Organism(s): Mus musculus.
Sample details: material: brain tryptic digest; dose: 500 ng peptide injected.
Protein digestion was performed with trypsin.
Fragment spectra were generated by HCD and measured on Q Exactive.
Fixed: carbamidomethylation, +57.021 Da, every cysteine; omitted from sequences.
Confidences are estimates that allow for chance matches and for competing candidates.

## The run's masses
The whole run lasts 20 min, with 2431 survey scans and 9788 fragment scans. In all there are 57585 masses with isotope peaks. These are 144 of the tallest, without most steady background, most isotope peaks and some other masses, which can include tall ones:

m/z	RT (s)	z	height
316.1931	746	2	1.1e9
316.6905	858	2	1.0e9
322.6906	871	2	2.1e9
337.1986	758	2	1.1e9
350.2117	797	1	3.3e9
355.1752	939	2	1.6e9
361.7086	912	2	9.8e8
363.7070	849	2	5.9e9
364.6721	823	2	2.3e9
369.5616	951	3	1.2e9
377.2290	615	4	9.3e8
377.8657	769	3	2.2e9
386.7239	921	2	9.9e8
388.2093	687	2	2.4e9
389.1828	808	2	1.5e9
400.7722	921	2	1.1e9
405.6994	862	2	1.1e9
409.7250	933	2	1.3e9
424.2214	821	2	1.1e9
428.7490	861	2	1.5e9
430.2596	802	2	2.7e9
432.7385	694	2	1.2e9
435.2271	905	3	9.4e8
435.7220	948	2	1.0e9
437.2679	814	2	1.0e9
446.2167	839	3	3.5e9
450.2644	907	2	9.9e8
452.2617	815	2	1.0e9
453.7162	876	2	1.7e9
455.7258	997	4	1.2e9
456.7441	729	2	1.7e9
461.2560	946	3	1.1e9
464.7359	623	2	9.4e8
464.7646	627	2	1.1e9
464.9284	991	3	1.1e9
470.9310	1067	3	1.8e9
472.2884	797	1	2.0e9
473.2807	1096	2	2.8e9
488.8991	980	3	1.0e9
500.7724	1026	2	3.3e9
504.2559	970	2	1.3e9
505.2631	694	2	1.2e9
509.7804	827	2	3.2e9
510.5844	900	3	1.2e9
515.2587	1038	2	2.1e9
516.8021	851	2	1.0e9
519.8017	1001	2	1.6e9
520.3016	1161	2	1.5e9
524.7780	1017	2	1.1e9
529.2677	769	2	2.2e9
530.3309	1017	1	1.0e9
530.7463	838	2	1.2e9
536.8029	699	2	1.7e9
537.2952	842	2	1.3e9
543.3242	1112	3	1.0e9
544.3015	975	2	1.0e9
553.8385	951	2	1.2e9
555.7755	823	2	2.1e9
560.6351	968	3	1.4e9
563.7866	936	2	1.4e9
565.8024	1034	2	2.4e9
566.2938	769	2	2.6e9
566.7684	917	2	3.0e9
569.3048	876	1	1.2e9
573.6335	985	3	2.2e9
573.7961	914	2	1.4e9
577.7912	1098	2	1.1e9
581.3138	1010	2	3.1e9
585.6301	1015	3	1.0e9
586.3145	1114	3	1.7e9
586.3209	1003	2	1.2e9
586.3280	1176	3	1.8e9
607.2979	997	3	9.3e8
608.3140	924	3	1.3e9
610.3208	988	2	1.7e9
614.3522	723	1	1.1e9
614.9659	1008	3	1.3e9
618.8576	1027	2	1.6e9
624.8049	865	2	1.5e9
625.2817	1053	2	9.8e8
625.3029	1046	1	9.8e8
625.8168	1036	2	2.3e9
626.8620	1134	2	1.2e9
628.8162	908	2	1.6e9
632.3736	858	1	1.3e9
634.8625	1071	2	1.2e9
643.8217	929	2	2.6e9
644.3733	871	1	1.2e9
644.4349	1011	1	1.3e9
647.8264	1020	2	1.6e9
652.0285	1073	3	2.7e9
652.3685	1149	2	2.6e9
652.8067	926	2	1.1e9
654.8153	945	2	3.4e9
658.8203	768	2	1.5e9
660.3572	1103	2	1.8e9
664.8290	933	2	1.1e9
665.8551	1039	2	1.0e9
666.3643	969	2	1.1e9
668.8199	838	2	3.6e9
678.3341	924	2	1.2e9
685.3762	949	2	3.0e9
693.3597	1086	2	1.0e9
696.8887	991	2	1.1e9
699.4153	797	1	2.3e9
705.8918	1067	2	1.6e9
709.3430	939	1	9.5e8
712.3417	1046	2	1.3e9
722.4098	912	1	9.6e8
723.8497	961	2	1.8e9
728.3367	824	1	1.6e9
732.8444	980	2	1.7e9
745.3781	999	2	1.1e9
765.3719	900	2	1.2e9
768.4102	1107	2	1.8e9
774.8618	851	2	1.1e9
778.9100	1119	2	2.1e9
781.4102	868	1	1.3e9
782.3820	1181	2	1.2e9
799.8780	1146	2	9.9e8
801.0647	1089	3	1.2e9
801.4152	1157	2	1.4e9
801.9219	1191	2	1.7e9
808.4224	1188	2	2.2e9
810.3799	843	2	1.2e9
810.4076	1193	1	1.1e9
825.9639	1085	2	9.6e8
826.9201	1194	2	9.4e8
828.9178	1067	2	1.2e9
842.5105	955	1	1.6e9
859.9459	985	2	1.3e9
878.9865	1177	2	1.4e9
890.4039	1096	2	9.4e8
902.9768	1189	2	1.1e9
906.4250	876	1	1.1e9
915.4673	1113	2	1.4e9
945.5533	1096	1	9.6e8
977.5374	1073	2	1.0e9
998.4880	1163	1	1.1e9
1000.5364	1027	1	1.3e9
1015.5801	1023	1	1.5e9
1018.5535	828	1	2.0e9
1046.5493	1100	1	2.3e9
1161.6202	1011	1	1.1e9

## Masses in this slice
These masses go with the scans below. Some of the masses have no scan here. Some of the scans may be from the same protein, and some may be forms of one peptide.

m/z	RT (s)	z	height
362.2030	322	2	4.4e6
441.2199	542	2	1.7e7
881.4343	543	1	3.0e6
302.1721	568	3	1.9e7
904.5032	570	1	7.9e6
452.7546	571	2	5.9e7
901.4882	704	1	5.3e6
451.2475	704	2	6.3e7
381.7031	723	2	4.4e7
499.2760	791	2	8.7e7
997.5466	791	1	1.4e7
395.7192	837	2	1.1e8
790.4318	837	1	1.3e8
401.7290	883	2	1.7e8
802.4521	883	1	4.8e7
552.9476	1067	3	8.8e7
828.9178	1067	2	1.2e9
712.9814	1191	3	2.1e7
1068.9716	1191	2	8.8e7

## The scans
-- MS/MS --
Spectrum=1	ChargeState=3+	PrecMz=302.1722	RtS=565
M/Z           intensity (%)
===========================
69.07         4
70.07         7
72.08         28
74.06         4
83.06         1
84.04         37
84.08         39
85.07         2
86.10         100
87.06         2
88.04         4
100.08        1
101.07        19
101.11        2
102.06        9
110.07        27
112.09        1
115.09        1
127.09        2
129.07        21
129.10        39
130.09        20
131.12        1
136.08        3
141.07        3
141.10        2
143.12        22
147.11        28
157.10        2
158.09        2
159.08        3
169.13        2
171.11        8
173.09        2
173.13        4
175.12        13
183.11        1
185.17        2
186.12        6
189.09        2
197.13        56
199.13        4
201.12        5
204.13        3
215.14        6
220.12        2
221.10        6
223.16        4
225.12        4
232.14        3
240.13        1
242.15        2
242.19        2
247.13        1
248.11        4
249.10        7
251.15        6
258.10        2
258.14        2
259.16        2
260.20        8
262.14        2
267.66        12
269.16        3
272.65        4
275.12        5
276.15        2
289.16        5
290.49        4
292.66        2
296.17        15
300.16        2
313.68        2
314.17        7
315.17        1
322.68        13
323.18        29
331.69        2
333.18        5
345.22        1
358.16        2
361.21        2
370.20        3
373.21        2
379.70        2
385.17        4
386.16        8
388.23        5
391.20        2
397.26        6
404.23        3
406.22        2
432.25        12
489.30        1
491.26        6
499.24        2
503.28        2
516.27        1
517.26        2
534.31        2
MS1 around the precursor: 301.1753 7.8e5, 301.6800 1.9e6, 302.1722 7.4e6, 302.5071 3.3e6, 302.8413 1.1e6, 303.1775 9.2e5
Fragment assignments: [(86.10, "imm L/I"), (84.08, "imm K-NH3"), (129.10, "y1-H2O"), (84.04, "imm E-H2O"), (323.18, "y5-NH3²⁺"), (147.11, "y1"), (110.07, "imm H"), (130.09, "y1-NH3"), (101.07, "imm Q"), (296.17, "parent-H2O³⁺"), (267.66, "y4²⁺"), (102.06, "a1"), (260.20, "y2"), (397.26, "y3"), (215.14, "a2"), (388.23, "y6²⁺"), (225.12, "b2-H2O"), (199.13, "y3²⁺"), (74.06, "y1²⁺"), (101.11, "imm K"), (379.70, "b6²⁺"), (534.31, "y4"), (259.16, "y6³⁺"), (331.69, "y5²⁺"), (242.19, "y2-H2O"), (516.27, "IQHH internal")]
Candidate: EIQHHLK
ID confidence: 0.99
From: Endophilin-A1 (Sh3gl2, Q62420) (or a close relative)

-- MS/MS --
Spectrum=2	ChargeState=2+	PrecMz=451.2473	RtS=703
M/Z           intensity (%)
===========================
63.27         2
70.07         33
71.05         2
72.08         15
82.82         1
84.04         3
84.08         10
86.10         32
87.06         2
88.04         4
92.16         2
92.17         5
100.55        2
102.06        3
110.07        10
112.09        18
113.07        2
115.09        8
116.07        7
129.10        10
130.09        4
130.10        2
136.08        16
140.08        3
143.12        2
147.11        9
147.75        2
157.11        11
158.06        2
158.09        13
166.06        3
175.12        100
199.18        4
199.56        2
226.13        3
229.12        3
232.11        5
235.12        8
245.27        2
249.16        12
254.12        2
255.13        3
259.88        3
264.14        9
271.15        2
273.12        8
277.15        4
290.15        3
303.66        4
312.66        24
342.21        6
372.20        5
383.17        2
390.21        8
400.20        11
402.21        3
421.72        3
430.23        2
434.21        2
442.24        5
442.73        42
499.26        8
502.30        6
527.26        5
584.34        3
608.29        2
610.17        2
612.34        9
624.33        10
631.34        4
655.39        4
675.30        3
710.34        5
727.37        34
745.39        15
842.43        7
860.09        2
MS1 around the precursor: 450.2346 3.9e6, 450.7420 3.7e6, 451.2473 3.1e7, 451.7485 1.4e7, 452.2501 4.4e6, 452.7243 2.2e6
Fragment assignments: [(175.12, "y1"), (442.73, "parent-NH3²⁺"), (727.37, "b6"), (86.10, "imm L/I"), (112.09, "imm R-NH3"), (745.39, "y6"), (72.08, "imm V"), (158.09, "y1-NH3"), (400.20, "b3"), (157.11, "y1-H2O"), (612.34, "b5"), (499.26, "b4"), (273.12, "y2-NH3"), (502.30, "y4"), (710.34, "b6-NH3"), (372.20, "a3"), (442.24, "parent-H2O²⁺"), (631.34, "y5"), (88.04, "imm D"), (84.04, "imm E-H2O"), (229.12, "EV internal"), (290.15, "y2"), (102.06, "imm E"), (254.12, "b2-NH3"), (383.17, "b3-NH3"), (271.15, "b2"), (87.06, "imm N")]
Candidate: RNEVLDR
ID confidence: 0.99
From: Spectrin alpha chain, non-erythrocytic 1 (Sptan1, P16546)

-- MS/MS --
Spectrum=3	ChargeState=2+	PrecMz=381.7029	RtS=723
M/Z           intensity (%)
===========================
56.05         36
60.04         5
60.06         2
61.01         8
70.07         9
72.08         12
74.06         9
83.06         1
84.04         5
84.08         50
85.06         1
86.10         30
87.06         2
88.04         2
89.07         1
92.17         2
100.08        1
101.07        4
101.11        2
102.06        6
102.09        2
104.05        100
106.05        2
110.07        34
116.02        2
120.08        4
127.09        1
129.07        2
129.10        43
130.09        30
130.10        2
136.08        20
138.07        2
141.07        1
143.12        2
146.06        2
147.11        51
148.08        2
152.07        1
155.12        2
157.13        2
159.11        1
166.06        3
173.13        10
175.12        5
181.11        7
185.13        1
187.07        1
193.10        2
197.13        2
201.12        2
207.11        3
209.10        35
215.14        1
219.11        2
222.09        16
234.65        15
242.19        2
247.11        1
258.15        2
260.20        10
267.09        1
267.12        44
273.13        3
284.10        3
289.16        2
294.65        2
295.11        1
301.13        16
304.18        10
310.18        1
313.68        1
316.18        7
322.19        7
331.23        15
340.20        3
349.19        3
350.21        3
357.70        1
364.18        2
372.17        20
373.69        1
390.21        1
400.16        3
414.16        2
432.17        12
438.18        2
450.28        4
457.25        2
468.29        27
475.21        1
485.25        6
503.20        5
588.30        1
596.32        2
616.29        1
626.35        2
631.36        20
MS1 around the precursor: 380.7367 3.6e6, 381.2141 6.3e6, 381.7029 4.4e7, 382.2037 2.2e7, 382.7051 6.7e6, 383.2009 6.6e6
Fragment assignments: [(147.11, "y1"), (84.08, "imm K-NH3"), (129.10, "y1-H2O"), (86.10, "imm L/I"), (130.09, "y1-NH3"), (331.23, "y3"), (432.17, "b4"), (260.20, "y2"), (74.06, "a1"), (102.06, "imm E"), (84.04, "imm E-H2O"), (60.04, "imm S"), (503.20, "b5"), (87.06, "imm N"), (414.16, "b4-H2O"), (101.11, "imm K"), (242.19, "y2-H2O"), (475.21, "a5"), (616.29, "b6")]
Candidate: TSENALK
ID confidence: 0.60
Other contenders: TGSQEIK [0.15]; other [0.25]
The fragments do not clearly separate these candidates.
From: Heat shock 70 kDa protein 4L (Hspa4l, P48722), if the peptide is right

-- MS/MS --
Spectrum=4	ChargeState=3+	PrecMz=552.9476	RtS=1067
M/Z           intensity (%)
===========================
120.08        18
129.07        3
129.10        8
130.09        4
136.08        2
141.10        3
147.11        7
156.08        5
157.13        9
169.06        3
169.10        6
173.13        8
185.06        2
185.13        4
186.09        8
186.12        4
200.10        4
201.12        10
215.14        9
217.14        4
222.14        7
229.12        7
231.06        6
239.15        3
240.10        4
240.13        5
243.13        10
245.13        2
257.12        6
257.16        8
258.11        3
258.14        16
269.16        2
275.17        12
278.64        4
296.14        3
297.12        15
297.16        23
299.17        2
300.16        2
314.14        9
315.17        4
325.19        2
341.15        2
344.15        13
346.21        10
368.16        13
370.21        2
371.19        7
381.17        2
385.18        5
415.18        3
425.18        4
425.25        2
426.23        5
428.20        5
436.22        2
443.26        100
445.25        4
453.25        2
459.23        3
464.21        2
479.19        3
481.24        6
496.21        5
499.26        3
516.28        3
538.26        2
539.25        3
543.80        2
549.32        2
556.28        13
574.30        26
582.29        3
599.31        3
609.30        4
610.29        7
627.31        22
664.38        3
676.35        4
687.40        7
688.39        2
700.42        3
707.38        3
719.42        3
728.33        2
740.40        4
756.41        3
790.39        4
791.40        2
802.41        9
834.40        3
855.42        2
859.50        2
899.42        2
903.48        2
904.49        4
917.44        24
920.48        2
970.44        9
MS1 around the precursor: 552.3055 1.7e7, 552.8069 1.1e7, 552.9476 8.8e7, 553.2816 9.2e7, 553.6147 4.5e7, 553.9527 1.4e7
Fragment assignments: [(443.26, "y4"), (574.30, "y5"), (917.44, "y8"), (297.16, "PAQ internal"), (627.31, "b6"), (258.14, "y2-NH3"), (556.28, "b5"), (344.15, "IDD internal"), (275.17, "y2"), (346.21, "y3"), (243.13, "b2"), (201.12, "ID-CO internal"), (314.14, "QGQ internal"), (157.13, "AI-CO internal"), (215.14, "a2"), (802.41, "y7"), (970.44, "b9"), (129.10, "y1-H2O"), (257.16, "y2-H2O"), (186.09, "QG internal"), (371.19, "b3"), (229.12, "ID internal"), (222.14, "y4²⁺"), (147.11, "y1"), (610.29, "b6-NH3"), (231.06, "DD internal"), (169.10, "PA internal"), (257.12, "GQA internal"), (385.18, "QGQA internal"), (426.23, "y4-NH3"), (130.09, "y1-NH3"), (185.13, "AI internal"), (200.10, "QA internal"), (740.40, "b7"), (217.14, "LM-CO internal"), (609.30, "b6-H2O"), (240.10, "EQ-H2O internal"), (258.11, "EQ internal"), (141.10, "PA-CO internal"), (539.25, "b5-NH3"), (599.31, "a6"), (415.18, "AIDD internal"), (899.42, "y8-H2O"), (245.13, "LM internal"), (425.25, "y4-H2O"), (538.26, "b5-H2O"), (370.21, "GQAI internal"), (855.42, "b8")]
Candidate: LEQGQAIDDLMPAQK
ID confidence: 0.99
From: Creatine kinase B-type (Ckb, Q04447)

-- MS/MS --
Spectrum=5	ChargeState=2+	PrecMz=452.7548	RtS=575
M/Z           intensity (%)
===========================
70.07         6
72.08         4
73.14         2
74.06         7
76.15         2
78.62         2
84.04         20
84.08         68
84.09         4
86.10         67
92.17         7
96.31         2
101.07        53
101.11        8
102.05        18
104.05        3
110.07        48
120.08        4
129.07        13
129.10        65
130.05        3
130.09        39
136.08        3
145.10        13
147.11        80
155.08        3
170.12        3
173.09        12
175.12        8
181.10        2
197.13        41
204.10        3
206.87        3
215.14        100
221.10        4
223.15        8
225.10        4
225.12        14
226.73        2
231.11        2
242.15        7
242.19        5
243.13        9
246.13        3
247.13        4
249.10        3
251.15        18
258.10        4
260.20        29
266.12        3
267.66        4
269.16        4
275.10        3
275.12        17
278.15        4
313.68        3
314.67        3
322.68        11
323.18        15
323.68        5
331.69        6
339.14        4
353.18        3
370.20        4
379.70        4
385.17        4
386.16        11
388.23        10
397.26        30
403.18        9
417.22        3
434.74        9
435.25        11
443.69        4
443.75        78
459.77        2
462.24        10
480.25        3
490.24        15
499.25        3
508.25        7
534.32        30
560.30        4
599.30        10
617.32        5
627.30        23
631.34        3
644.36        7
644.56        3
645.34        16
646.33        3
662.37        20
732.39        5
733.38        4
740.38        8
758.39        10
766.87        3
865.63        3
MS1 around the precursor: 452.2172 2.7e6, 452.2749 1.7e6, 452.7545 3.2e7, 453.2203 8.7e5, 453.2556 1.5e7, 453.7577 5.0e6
The same neutral mass as scan 1, in a different charge state and at about the same time. Recurring here: that scan's b6²⁺, y1, y2, y3, y4, y4²⁺, y5²⁺ and y6²⁺.
Fragment assignments: [(215.14, "a2"), (147.11, "y1"), (443.75, "parent-H2O²⁺"), (84.08, "imm K-NH3"), (86.10, "imm L/I"), (129.10, "y1-H2O"), (101.07, "imm Q"), (110.07, "imm H"), (130.09, "y1-NH3"), (534.32, "y4"), (397.26, "y3"), (260.20, "y2"), (627.30, "b5-H2O"), (84.04, "imm E-H2O"), (662.37, "y5"), (102.05, "a1"), (251.15, "HL internal"), (275.12, "HH internal"), (645.34, "y5-NH3"), (323.18, "y5-NH3²⁺"), (490.24, "b4-H2O"), (225.12, "b2-H2O"), (388.23, "y6²⁺"), (758.39, "b6"), (243.13, "b2"), (403.18, "QHH internal"), (740.38, "b6-H2O"), (101.11, "imm K"), (223.15, "HL-CO internal"), (242.15, "IQ internal"), (508.25, "b4"), (331.69, "y5²⁺"), (242.19, "y2-H2O"), (247.13, "HH-CO internal"), (267.66, "y4²⁺"), (379.70, "b6²⁺"), (353.18, "b3-H2O"), (266.12, "QH internal")]
Candidate: EIQHHLK
ID confidence: 0.99
From: Endophilin-A1 (Sh3gl2, Q62420) (or a close relative)

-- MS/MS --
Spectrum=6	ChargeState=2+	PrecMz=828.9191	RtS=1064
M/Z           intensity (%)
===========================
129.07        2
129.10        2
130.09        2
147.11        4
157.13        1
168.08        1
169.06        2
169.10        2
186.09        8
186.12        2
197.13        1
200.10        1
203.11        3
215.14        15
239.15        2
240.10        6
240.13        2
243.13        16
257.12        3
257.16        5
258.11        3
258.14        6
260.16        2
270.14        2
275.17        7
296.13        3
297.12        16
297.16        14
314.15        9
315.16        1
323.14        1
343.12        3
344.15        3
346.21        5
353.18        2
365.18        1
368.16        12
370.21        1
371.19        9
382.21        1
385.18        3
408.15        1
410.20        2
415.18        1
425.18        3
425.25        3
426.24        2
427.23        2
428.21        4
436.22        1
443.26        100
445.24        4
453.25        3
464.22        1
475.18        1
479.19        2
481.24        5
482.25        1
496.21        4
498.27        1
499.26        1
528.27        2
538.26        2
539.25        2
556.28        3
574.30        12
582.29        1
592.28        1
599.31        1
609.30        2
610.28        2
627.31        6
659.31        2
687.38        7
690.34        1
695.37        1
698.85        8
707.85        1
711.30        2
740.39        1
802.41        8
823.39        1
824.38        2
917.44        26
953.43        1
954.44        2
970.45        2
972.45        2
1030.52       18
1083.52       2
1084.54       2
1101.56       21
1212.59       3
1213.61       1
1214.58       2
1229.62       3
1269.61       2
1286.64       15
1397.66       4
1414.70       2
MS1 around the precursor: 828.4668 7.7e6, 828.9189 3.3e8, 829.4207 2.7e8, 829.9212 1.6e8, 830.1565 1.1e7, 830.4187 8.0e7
Same neutral mass as scan 4, in a different charge state and at about the same time. Shared peaks include scan 4's b9, y1, y2, y3, y4, y5, y7 and y8.
Fragment assignments: [(443.26, "y4"), (917.44, "y8"), (1101.56, "y10"), (1030.52, "y9"), (243.13, "b2"), (1286.64, "y12"), (215.14, "a2"), (297.16, "PAQ internal"), (574.30, "y5"), (371.19, "b3"), (314.15, "QGQ internal"), (698.85, "y13-H2O²⁺"), (802.41, "y7"), (186.09, "QG internal"), (687.38, "y6"), (275.17, "y2"), (258.14, "y2-NH3"), (240.10, "EQ-H2O internal"), (627.31, "b6"), (346.21, "y3"), (257.16, "y2-H2O"), (147.11, "y1"), (428.21, "b4"), (1397.66, "y13-NH3"), (385.18, "QGQA internal"), (425.25, "y4-H2O"), (258.11, "EQ internal"), (257.12, "GQA internal"), (556.28, "b5"), (1229.62, "y11"), (1212.59, "y11-NH3"), (344.15, "IDD internal"), (610.28, "b6-NH3"), (169.10, "PA internal"), (426.24, "y4-NH3"), (609.30, "b6-H2O"), (1414.70, "y13"), (1084.54, "y10-NH3"), (129.10, "y1-H2O"), (1083.52, "b10"), (539.25, "b5-NH3"), (410.20, "b4-H2O"), (970.45, "b9"), (353.18, "b3-H2O"), (1214.58, "b11"), (1269.61, "y12-NH3"), (130.09, "y1-NH3"), (538.26, "b5-H2O"), (415.18, "AIDD internal"), (707.85, "y13²⁺"), (200.10, "QA internal"), (599.31, "a6"), (370.21, "GQAI internal"), (740.39, "b7"), (953.43, "b9-NH3"), (475.18, "DDLM internal")]
Candidate: LEQGQAIDDLMPAQK
ID confidence: 0.99
From: Creatine kinase B-type (Ckb, Q04447)

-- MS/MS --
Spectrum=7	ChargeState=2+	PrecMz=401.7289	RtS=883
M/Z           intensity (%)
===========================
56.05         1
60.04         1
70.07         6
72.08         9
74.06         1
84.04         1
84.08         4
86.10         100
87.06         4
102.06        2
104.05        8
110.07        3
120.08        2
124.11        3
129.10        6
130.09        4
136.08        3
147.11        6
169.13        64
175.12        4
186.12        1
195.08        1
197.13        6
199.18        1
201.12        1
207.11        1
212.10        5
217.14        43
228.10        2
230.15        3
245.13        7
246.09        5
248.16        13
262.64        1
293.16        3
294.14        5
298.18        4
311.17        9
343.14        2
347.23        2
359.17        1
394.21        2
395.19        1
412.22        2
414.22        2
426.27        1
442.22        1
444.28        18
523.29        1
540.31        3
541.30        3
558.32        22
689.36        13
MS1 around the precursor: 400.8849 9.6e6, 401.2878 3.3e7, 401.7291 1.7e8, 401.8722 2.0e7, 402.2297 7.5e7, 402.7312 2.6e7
Fragment assignments: [(86.10, "imm L/I"), (169.13, "PV-CO internal"), (217.14, "a2"), (558.32, "y5"), (444.28, "y4"), (248.16, "y2"), (689.36, "y6"), (311.17, "NPV internal"), (72.08, "imm V"), (104.05, "imm M"), (245.13, "b2"), (147.11, "y1"), (197.13, "PV internal"), (70.07, "imm P"), (129.10, "y1-H2O"), (212.10, "NP internal"), (246.09, "MN internal"), (87.06, "imm N"), (130.09, "y1-NH3"), (298.18, "PVT internal"), (84.08, "imm K-NH3"), (541.30, "y5-NH3"), (540.31, "y5-H2O"), (230.15, "y2-H2O"), (347.23, "y3"), (343.14, "MNP internal"), (412.22, "NPVT internal"), (359.17, "b3"), (426.27, "y4-H2O"), (74.06, "imm T"), (201.12, "VT internal")]
Candidate: LMNPVTK
ID confidence: 0.99
From: Vesicular glutamate transporter 1 (Slc17a7, Q3TXX4)

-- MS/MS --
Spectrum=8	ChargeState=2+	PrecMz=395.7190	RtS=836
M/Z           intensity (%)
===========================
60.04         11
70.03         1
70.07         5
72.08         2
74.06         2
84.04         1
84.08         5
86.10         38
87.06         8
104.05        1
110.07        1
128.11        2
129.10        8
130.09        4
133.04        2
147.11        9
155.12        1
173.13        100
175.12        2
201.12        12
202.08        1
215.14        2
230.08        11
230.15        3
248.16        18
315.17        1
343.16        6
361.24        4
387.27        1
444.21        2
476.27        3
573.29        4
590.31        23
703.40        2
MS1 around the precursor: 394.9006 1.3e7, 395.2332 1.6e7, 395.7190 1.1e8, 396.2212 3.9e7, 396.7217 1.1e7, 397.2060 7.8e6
Fragment assignments: [(173.13, "a2"), (86.10, "imm L/I"), (590.31, "y5"), (248.16, "y2"), (201.12, "b2"), (60.04, "a1"), (230.08, "ND internal"), (147.11, "y1"), (87.06, "imm N"), (129.10, "y1-H2O"), (343.16, "LND internal"), (84.08, "imm K-NH3"), (361.24, "y3"), (573.29, "y5-NH3"), (130.09, "y1-NH3"), (476.27, "y4"), (230.15, "y2-H2O"), (444.21, "NDIT internal"), (215.14, "IT internal"), (703.40, "y6"), (74.06, "imm T"), (315.17, "b3"), (202.08, "ND-CO internal")]
Candidate: SLNDITK
ID confidence: 0.99
From: ATP synthase peripheral stalk subunit OSCP, mitochondrial (Atp5po, Q9DB20)

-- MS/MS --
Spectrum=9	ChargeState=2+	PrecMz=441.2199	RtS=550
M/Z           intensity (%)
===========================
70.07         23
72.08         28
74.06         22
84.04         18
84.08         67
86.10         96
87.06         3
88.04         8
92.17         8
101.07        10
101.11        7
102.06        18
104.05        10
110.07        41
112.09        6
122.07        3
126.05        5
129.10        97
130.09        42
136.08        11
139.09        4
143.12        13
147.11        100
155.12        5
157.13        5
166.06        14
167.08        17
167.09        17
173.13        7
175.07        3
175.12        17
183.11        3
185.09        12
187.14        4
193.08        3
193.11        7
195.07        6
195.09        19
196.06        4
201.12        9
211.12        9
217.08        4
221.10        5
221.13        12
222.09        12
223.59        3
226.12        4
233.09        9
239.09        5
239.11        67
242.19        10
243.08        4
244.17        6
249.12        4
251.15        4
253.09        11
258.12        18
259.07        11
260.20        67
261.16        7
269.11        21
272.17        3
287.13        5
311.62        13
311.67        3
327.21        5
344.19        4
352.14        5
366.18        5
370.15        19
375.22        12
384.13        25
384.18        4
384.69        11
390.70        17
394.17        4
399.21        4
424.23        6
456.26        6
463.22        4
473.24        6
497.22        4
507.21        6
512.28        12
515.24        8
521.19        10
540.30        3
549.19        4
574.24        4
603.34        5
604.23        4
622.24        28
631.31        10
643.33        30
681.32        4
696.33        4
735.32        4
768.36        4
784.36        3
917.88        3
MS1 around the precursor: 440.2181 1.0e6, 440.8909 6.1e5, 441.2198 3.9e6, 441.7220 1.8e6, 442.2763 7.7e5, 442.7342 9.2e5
Fragment assignments: [(147.11, "y1"), (129.10, "y1-H2O"), (86.10, "imm L/I"), (84.08, "imm K-NH3"), (239.11, "b2"), (260.20, "y2"), (130.09, "y1-NH3"), (110.07, "imm H"), (643.33, "y5"), (622.24, "b5"), (384.13, "MHD internal"), (74.06, "a1"), (269.11, "HM internal"), (370.15, "b3"), (390.70, "y6²⁺"), (311.62, "b5²⁺"), (375.22, "y3"), (512.28, "y4"), (253.09, "HD internal"), (242.19, "y2-H2O"), (521.19, "HMHD internal"), (104.05, "imm M"), (211.12, "a2"), (88.04, "imm D"), (101.11, "imm K"), (507.21, "b4"), (221.10, "b2-H2O"), (352.14, "b3-H2O"), (366.18, "HDL internal"), (735.32, "b6"), (604.23, "b5-H2O"), (497.22, "MHDL internal")]
Candidate: THMHDLK
ID confidence: 0.99
From: Septin-5 (Septin5, Q9Z2Q6)

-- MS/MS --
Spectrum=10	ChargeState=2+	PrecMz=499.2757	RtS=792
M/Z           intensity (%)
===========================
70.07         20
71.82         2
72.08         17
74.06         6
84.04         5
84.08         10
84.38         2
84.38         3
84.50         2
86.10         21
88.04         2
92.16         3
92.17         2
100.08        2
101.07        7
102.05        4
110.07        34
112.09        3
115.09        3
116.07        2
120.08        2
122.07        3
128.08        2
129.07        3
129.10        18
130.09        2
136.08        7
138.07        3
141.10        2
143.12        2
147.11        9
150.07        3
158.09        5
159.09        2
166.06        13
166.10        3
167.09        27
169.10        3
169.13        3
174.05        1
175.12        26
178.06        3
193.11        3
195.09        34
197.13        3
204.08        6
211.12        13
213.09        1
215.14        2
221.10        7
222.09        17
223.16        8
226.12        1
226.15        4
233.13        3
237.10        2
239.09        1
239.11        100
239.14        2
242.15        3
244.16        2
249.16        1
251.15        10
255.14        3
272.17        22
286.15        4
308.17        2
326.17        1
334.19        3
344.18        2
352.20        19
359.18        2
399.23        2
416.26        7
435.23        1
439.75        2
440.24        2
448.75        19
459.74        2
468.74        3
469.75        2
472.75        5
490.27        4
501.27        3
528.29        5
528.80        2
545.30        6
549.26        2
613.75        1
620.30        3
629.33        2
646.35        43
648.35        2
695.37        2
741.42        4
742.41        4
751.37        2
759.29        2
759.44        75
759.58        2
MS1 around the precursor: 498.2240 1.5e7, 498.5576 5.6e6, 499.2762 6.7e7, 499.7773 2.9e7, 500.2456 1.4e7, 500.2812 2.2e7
Fragment assignments: [(239.11, "b2"), (759.44, "y6"), (646.35, "y5"), (110.07, "imm H"), (175.12, "y1"), (86.10, "imm L/I"), (448.75, "y7²⁺"), (352.20, "b3"), (211.12, "a2"), (251.15, "HL internal"), (223.16, "HL-CO internal"), (221.10, "b2-H2O"), (416.26, "y3"), (101.07, "imm Q"), (545.30, "y4"), (74.06, "a1"), (84.04, "imm E-H2O"), (158.09, "y1-NH3"), (102.05, "imm E"), (286.15, "y2-NH3"), (490.27, "parent-H2O²⁺"), (741.42, "y6-H2O"), (742.41, "y6-NH3"), (334.19, "b3-H2O"), (112.09, "imm R-NH3"), (242.15, "LQ internal"), (197.13, "LT-H2O internal"), (439.75, "y7-H2O²⁺"), (629.33, "y5-NH3"), (215.14, "LT internal"), (344.18, "LTE internal"), (399.23, "y3-NH3"), (695.37, "b6"), (326.17, "LTE-H2O internal"), (435.23, "b4-H2O")]
Candidate: THLTELQR
ID confidence: 0.99
From: 2-oxoglutarate dehydrogenase complex component E1 (Ogdh, Q60597)

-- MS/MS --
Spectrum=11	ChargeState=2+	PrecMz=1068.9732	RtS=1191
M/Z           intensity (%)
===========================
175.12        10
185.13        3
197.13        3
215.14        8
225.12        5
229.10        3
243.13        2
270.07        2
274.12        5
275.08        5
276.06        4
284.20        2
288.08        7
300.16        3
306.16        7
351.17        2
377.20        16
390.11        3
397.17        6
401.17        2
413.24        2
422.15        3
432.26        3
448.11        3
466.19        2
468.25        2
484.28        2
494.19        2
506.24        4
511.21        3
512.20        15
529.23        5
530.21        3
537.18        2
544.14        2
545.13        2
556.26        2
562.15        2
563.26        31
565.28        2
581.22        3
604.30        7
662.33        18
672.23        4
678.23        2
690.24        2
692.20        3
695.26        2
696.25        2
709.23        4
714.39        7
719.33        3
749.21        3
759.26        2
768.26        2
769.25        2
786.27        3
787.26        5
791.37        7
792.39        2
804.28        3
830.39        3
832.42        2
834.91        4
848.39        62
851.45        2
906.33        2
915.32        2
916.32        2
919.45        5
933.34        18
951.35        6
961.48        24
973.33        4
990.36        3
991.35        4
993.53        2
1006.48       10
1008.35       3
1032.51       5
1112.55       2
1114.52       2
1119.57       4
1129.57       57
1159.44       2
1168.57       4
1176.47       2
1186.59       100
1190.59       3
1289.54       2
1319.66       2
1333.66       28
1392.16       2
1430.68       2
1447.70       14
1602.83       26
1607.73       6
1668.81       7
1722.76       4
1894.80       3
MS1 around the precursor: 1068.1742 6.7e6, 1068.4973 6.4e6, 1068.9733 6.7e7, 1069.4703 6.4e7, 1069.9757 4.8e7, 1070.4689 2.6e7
Fragment assignments: [(1186.59, "y12"), (848.39, "y8"), (1129.57, "y11"), (563.26, "y5"), (1333.66, "y13"), (961.48, "y9"), (933.34, "b8-H2O"), (662.33, "y6"), (377.20, "y3"), (512.20, "b5-H2O"), (1447.70, "y14"), (175.12, "y1"), (215.14, "a2"), (288.08, "GDD internal"), (791.37, "y7"), (306.16, "y2"), (397.17, "b4-H2O"), (1607.73, "y15"), (951.35, "b8"), (225.12, "b2-H2O"), (1032.51, "y10"), (275.08, "CN internal"), (787.26, "b7-NH3"), (1722.76, "y16"), (672.23, "b6-H2O"), (1168.57, "y12-H2O"), (506.24, "y4"), (991.35, "b9-NH3"), (276.06, "DC internal"), (390.11, "DCN internal"), (804.28, "b7"), (300.16, "b3"), (1894.80, "y18"), (990.36, "b9-H2O"), (786.27, "b7-H2O"), (422.15, "CNF internal"), (448.11, "GDDC internal"), (830.39, "y8-H2O"), (530.21, "b5"), (185.13, "AL internal"), (1176.47, "b11"), (401.17, "LGDD internal"), (537.18, "DCNF internal"), (565.28, "y11²⁺"), (243.13, "b2"), (690.24, "b6"), (1159.44, "b11-NH3"), (1430.68, "y14-NH3"), (1289.54, "b12"), (468.25, "PALGE internal")]
Candidate: ELGDDCNFGPALGEVGEAMR
ID confidence: 0.99
From: Endophilin-A1 (Sh3gl2, Q62420)

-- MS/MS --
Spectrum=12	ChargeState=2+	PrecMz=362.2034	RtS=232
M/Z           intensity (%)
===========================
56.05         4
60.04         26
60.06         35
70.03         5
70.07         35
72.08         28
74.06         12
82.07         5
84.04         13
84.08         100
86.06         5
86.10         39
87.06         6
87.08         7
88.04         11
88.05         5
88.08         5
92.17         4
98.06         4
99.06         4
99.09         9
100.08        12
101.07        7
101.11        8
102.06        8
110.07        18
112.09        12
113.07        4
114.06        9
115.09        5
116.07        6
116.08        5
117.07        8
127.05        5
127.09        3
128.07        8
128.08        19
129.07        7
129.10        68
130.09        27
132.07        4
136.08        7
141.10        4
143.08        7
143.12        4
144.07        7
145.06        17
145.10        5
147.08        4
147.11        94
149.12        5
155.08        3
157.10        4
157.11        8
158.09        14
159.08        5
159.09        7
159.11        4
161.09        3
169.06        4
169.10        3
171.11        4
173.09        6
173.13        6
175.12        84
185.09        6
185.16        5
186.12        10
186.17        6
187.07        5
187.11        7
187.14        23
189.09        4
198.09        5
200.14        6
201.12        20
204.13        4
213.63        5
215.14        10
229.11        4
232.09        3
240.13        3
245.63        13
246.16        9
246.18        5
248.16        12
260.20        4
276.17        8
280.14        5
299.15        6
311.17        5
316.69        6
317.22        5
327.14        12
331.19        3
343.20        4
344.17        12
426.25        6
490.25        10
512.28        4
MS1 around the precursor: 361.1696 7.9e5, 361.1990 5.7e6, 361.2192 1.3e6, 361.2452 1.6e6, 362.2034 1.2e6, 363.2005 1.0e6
Fragment assignments: none
Candidate: unknown

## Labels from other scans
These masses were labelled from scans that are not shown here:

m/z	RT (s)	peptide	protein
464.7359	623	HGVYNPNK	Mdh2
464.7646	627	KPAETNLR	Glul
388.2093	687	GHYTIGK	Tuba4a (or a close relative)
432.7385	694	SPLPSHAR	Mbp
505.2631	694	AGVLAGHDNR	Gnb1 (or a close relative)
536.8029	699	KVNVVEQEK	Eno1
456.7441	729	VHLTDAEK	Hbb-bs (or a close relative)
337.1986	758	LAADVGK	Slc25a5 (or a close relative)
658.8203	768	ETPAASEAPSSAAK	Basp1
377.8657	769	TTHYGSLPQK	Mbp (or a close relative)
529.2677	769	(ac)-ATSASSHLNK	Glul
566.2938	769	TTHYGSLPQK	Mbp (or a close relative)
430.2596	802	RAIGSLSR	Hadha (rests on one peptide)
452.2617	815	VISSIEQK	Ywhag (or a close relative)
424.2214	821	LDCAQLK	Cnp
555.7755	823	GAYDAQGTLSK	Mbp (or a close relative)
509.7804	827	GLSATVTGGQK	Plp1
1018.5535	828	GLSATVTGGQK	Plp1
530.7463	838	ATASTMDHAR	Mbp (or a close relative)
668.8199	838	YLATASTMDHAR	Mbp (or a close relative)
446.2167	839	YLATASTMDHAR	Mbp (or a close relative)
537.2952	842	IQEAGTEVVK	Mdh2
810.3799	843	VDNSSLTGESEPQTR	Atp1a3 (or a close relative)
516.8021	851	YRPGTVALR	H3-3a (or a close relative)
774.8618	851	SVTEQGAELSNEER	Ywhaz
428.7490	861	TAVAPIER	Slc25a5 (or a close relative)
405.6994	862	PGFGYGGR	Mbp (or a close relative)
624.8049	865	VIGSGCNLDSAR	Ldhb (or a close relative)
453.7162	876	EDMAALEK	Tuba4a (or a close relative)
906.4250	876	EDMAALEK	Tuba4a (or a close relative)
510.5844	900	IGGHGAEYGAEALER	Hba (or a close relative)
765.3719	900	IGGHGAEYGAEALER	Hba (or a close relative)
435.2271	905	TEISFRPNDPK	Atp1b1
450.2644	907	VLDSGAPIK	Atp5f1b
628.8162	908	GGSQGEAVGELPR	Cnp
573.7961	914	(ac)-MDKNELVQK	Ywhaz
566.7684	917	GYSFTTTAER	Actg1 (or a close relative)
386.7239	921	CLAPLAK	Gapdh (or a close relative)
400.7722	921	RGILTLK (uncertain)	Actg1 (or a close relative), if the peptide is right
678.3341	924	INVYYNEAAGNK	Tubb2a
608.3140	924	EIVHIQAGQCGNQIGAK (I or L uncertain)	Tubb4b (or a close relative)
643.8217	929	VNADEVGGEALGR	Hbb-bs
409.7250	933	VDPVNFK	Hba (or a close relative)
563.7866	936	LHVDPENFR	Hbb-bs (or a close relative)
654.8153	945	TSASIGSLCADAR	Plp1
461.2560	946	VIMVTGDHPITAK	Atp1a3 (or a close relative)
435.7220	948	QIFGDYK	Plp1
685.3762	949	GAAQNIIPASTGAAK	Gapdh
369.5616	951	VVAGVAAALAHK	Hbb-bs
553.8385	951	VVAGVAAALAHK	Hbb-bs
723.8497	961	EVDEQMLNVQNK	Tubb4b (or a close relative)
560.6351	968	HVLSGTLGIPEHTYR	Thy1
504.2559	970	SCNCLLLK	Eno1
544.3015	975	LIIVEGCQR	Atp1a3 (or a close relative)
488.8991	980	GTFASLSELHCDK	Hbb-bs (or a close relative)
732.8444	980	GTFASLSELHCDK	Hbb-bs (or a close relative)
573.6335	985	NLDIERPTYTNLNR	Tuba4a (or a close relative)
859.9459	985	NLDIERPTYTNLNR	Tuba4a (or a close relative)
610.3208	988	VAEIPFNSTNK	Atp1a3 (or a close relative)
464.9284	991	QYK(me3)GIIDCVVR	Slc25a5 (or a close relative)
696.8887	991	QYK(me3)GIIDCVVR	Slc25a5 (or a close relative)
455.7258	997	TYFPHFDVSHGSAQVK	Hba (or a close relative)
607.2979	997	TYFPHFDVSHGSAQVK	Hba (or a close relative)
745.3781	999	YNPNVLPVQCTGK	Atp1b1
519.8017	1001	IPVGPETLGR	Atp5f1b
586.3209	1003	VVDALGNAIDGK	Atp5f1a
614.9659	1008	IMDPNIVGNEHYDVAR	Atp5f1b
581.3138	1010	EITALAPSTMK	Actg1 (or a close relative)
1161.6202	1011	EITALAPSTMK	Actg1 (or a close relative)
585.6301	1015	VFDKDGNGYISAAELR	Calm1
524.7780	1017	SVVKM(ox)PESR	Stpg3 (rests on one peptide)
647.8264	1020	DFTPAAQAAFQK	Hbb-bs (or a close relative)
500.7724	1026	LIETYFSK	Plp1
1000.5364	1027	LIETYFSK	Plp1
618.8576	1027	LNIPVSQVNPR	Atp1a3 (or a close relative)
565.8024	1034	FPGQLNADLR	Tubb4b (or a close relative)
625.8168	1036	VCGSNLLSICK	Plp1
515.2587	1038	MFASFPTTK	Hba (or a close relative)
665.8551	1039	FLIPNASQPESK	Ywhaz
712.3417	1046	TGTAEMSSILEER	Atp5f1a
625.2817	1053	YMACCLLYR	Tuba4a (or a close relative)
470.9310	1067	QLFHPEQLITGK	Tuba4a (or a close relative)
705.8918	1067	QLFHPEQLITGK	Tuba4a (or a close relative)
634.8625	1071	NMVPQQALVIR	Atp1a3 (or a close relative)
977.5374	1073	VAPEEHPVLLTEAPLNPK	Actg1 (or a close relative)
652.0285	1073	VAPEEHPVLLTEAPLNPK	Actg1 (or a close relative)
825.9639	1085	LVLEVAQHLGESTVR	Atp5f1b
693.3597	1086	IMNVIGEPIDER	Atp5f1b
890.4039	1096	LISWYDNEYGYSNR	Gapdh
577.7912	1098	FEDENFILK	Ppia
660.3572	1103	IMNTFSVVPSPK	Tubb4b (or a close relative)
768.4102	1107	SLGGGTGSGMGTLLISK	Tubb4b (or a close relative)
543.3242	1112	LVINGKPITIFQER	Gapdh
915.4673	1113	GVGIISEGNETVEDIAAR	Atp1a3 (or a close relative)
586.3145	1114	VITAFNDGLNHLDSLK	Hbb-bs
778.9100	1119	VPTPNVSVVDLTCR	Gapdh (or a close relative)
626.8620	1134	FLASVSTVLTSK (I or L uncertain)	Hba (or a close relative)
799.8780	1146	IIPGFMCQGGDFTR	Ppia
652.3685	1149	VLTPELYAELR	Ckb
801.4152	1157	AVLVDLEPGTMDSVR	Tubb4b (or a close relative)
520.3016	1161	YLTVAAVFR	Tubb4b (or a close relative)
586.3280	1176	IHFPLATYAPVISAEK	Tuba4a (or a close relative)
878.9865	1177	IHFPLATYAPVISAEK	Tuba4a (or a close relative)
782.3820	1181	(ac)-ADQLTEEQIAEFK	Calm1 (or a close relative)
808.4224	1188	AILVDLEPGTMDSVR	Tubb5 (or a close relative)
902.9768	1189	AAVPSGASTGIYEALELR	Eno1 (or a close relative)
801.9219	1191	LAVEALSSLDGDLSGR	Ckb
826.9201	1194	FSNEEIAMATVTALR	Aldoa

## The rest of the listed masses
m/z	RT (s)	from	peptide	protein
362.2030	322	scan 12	not assigned	-
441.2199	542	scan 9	THMHDLK	Septin5
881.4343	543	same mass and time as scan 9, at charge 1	THMHDLK	Septin5
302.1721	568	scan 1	EIQHHLK	Sh3gl2 (or a close relative)
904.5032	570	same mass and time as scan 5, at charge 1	EIQHHLK	Sh3gl2 (or a close relative)
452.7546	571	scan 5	EIQHHLK	Sh3gl2 (or a close relative)
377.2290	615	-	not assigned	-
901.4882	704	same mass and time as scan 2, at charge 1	RNEVLDR	Sptan1
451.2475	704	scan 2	RNEVLDR	Sptan1
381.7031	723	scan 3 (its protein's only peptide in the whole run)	TSENALK (uncertain)	Hspa4l, if the peptide is right (rests on one peptide)
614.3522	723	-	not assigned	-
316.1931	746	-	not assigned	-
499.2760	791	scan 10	THLTELQR	Ogdh
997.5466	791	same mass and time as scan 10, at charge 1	THLTELQR	Ogdh
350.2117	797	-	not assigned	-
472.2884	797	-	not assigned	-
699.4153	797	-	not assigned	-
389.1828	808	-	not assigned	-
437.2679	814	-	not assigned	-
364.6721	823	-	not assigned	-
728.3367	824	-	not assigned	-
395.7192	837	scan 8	SLNDITK	Atp5po
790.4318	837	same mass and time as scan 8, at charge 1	SLNDITK	Atp5po
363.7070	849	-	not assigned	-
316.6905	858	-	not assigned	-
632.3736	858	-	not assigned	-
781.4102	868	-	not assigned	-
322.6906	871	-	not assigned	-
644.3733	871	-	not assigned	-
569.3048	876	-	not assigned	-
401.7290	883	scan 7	LMNPVTK	Slc17a7
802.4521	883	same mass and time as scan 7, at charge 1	LMNPVTK	Slc17a7
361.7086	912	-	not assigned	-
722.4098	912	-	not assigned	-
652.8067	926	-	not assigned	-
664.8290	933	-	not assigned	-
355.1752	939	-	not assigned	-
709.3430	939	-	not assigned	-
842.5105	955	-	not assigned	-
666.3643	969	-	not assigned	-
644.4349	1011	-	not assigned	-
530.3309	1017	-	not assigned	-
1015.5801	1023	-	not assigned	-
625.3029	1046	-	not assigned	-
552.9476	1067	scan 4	LEQGQAIDDLMPAQK	Ckb
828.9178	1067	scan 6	LEQGQAIDDLMPAQK	Ckb
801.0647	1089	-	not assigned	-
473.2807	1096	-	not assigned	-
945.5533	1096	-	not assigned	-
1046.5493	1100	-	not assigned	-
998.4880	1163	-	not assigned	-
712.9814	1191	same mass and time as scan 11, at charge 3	ELGDDCNFGPALGEVGEAMR	Sh3gl2
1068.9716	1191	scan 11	ELGDDCNFGPALGEVGEAMR	Sh3gl2
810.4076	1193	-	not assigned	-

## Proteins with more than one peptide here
- Scans 1, 5 and 11: 2 peptides of Endophilin-A1 (Sh3gl2, Q62420). These scans cover residues 103-122 and 153-159 of its 352 residues. 1 of the peptides could also come from a close relative.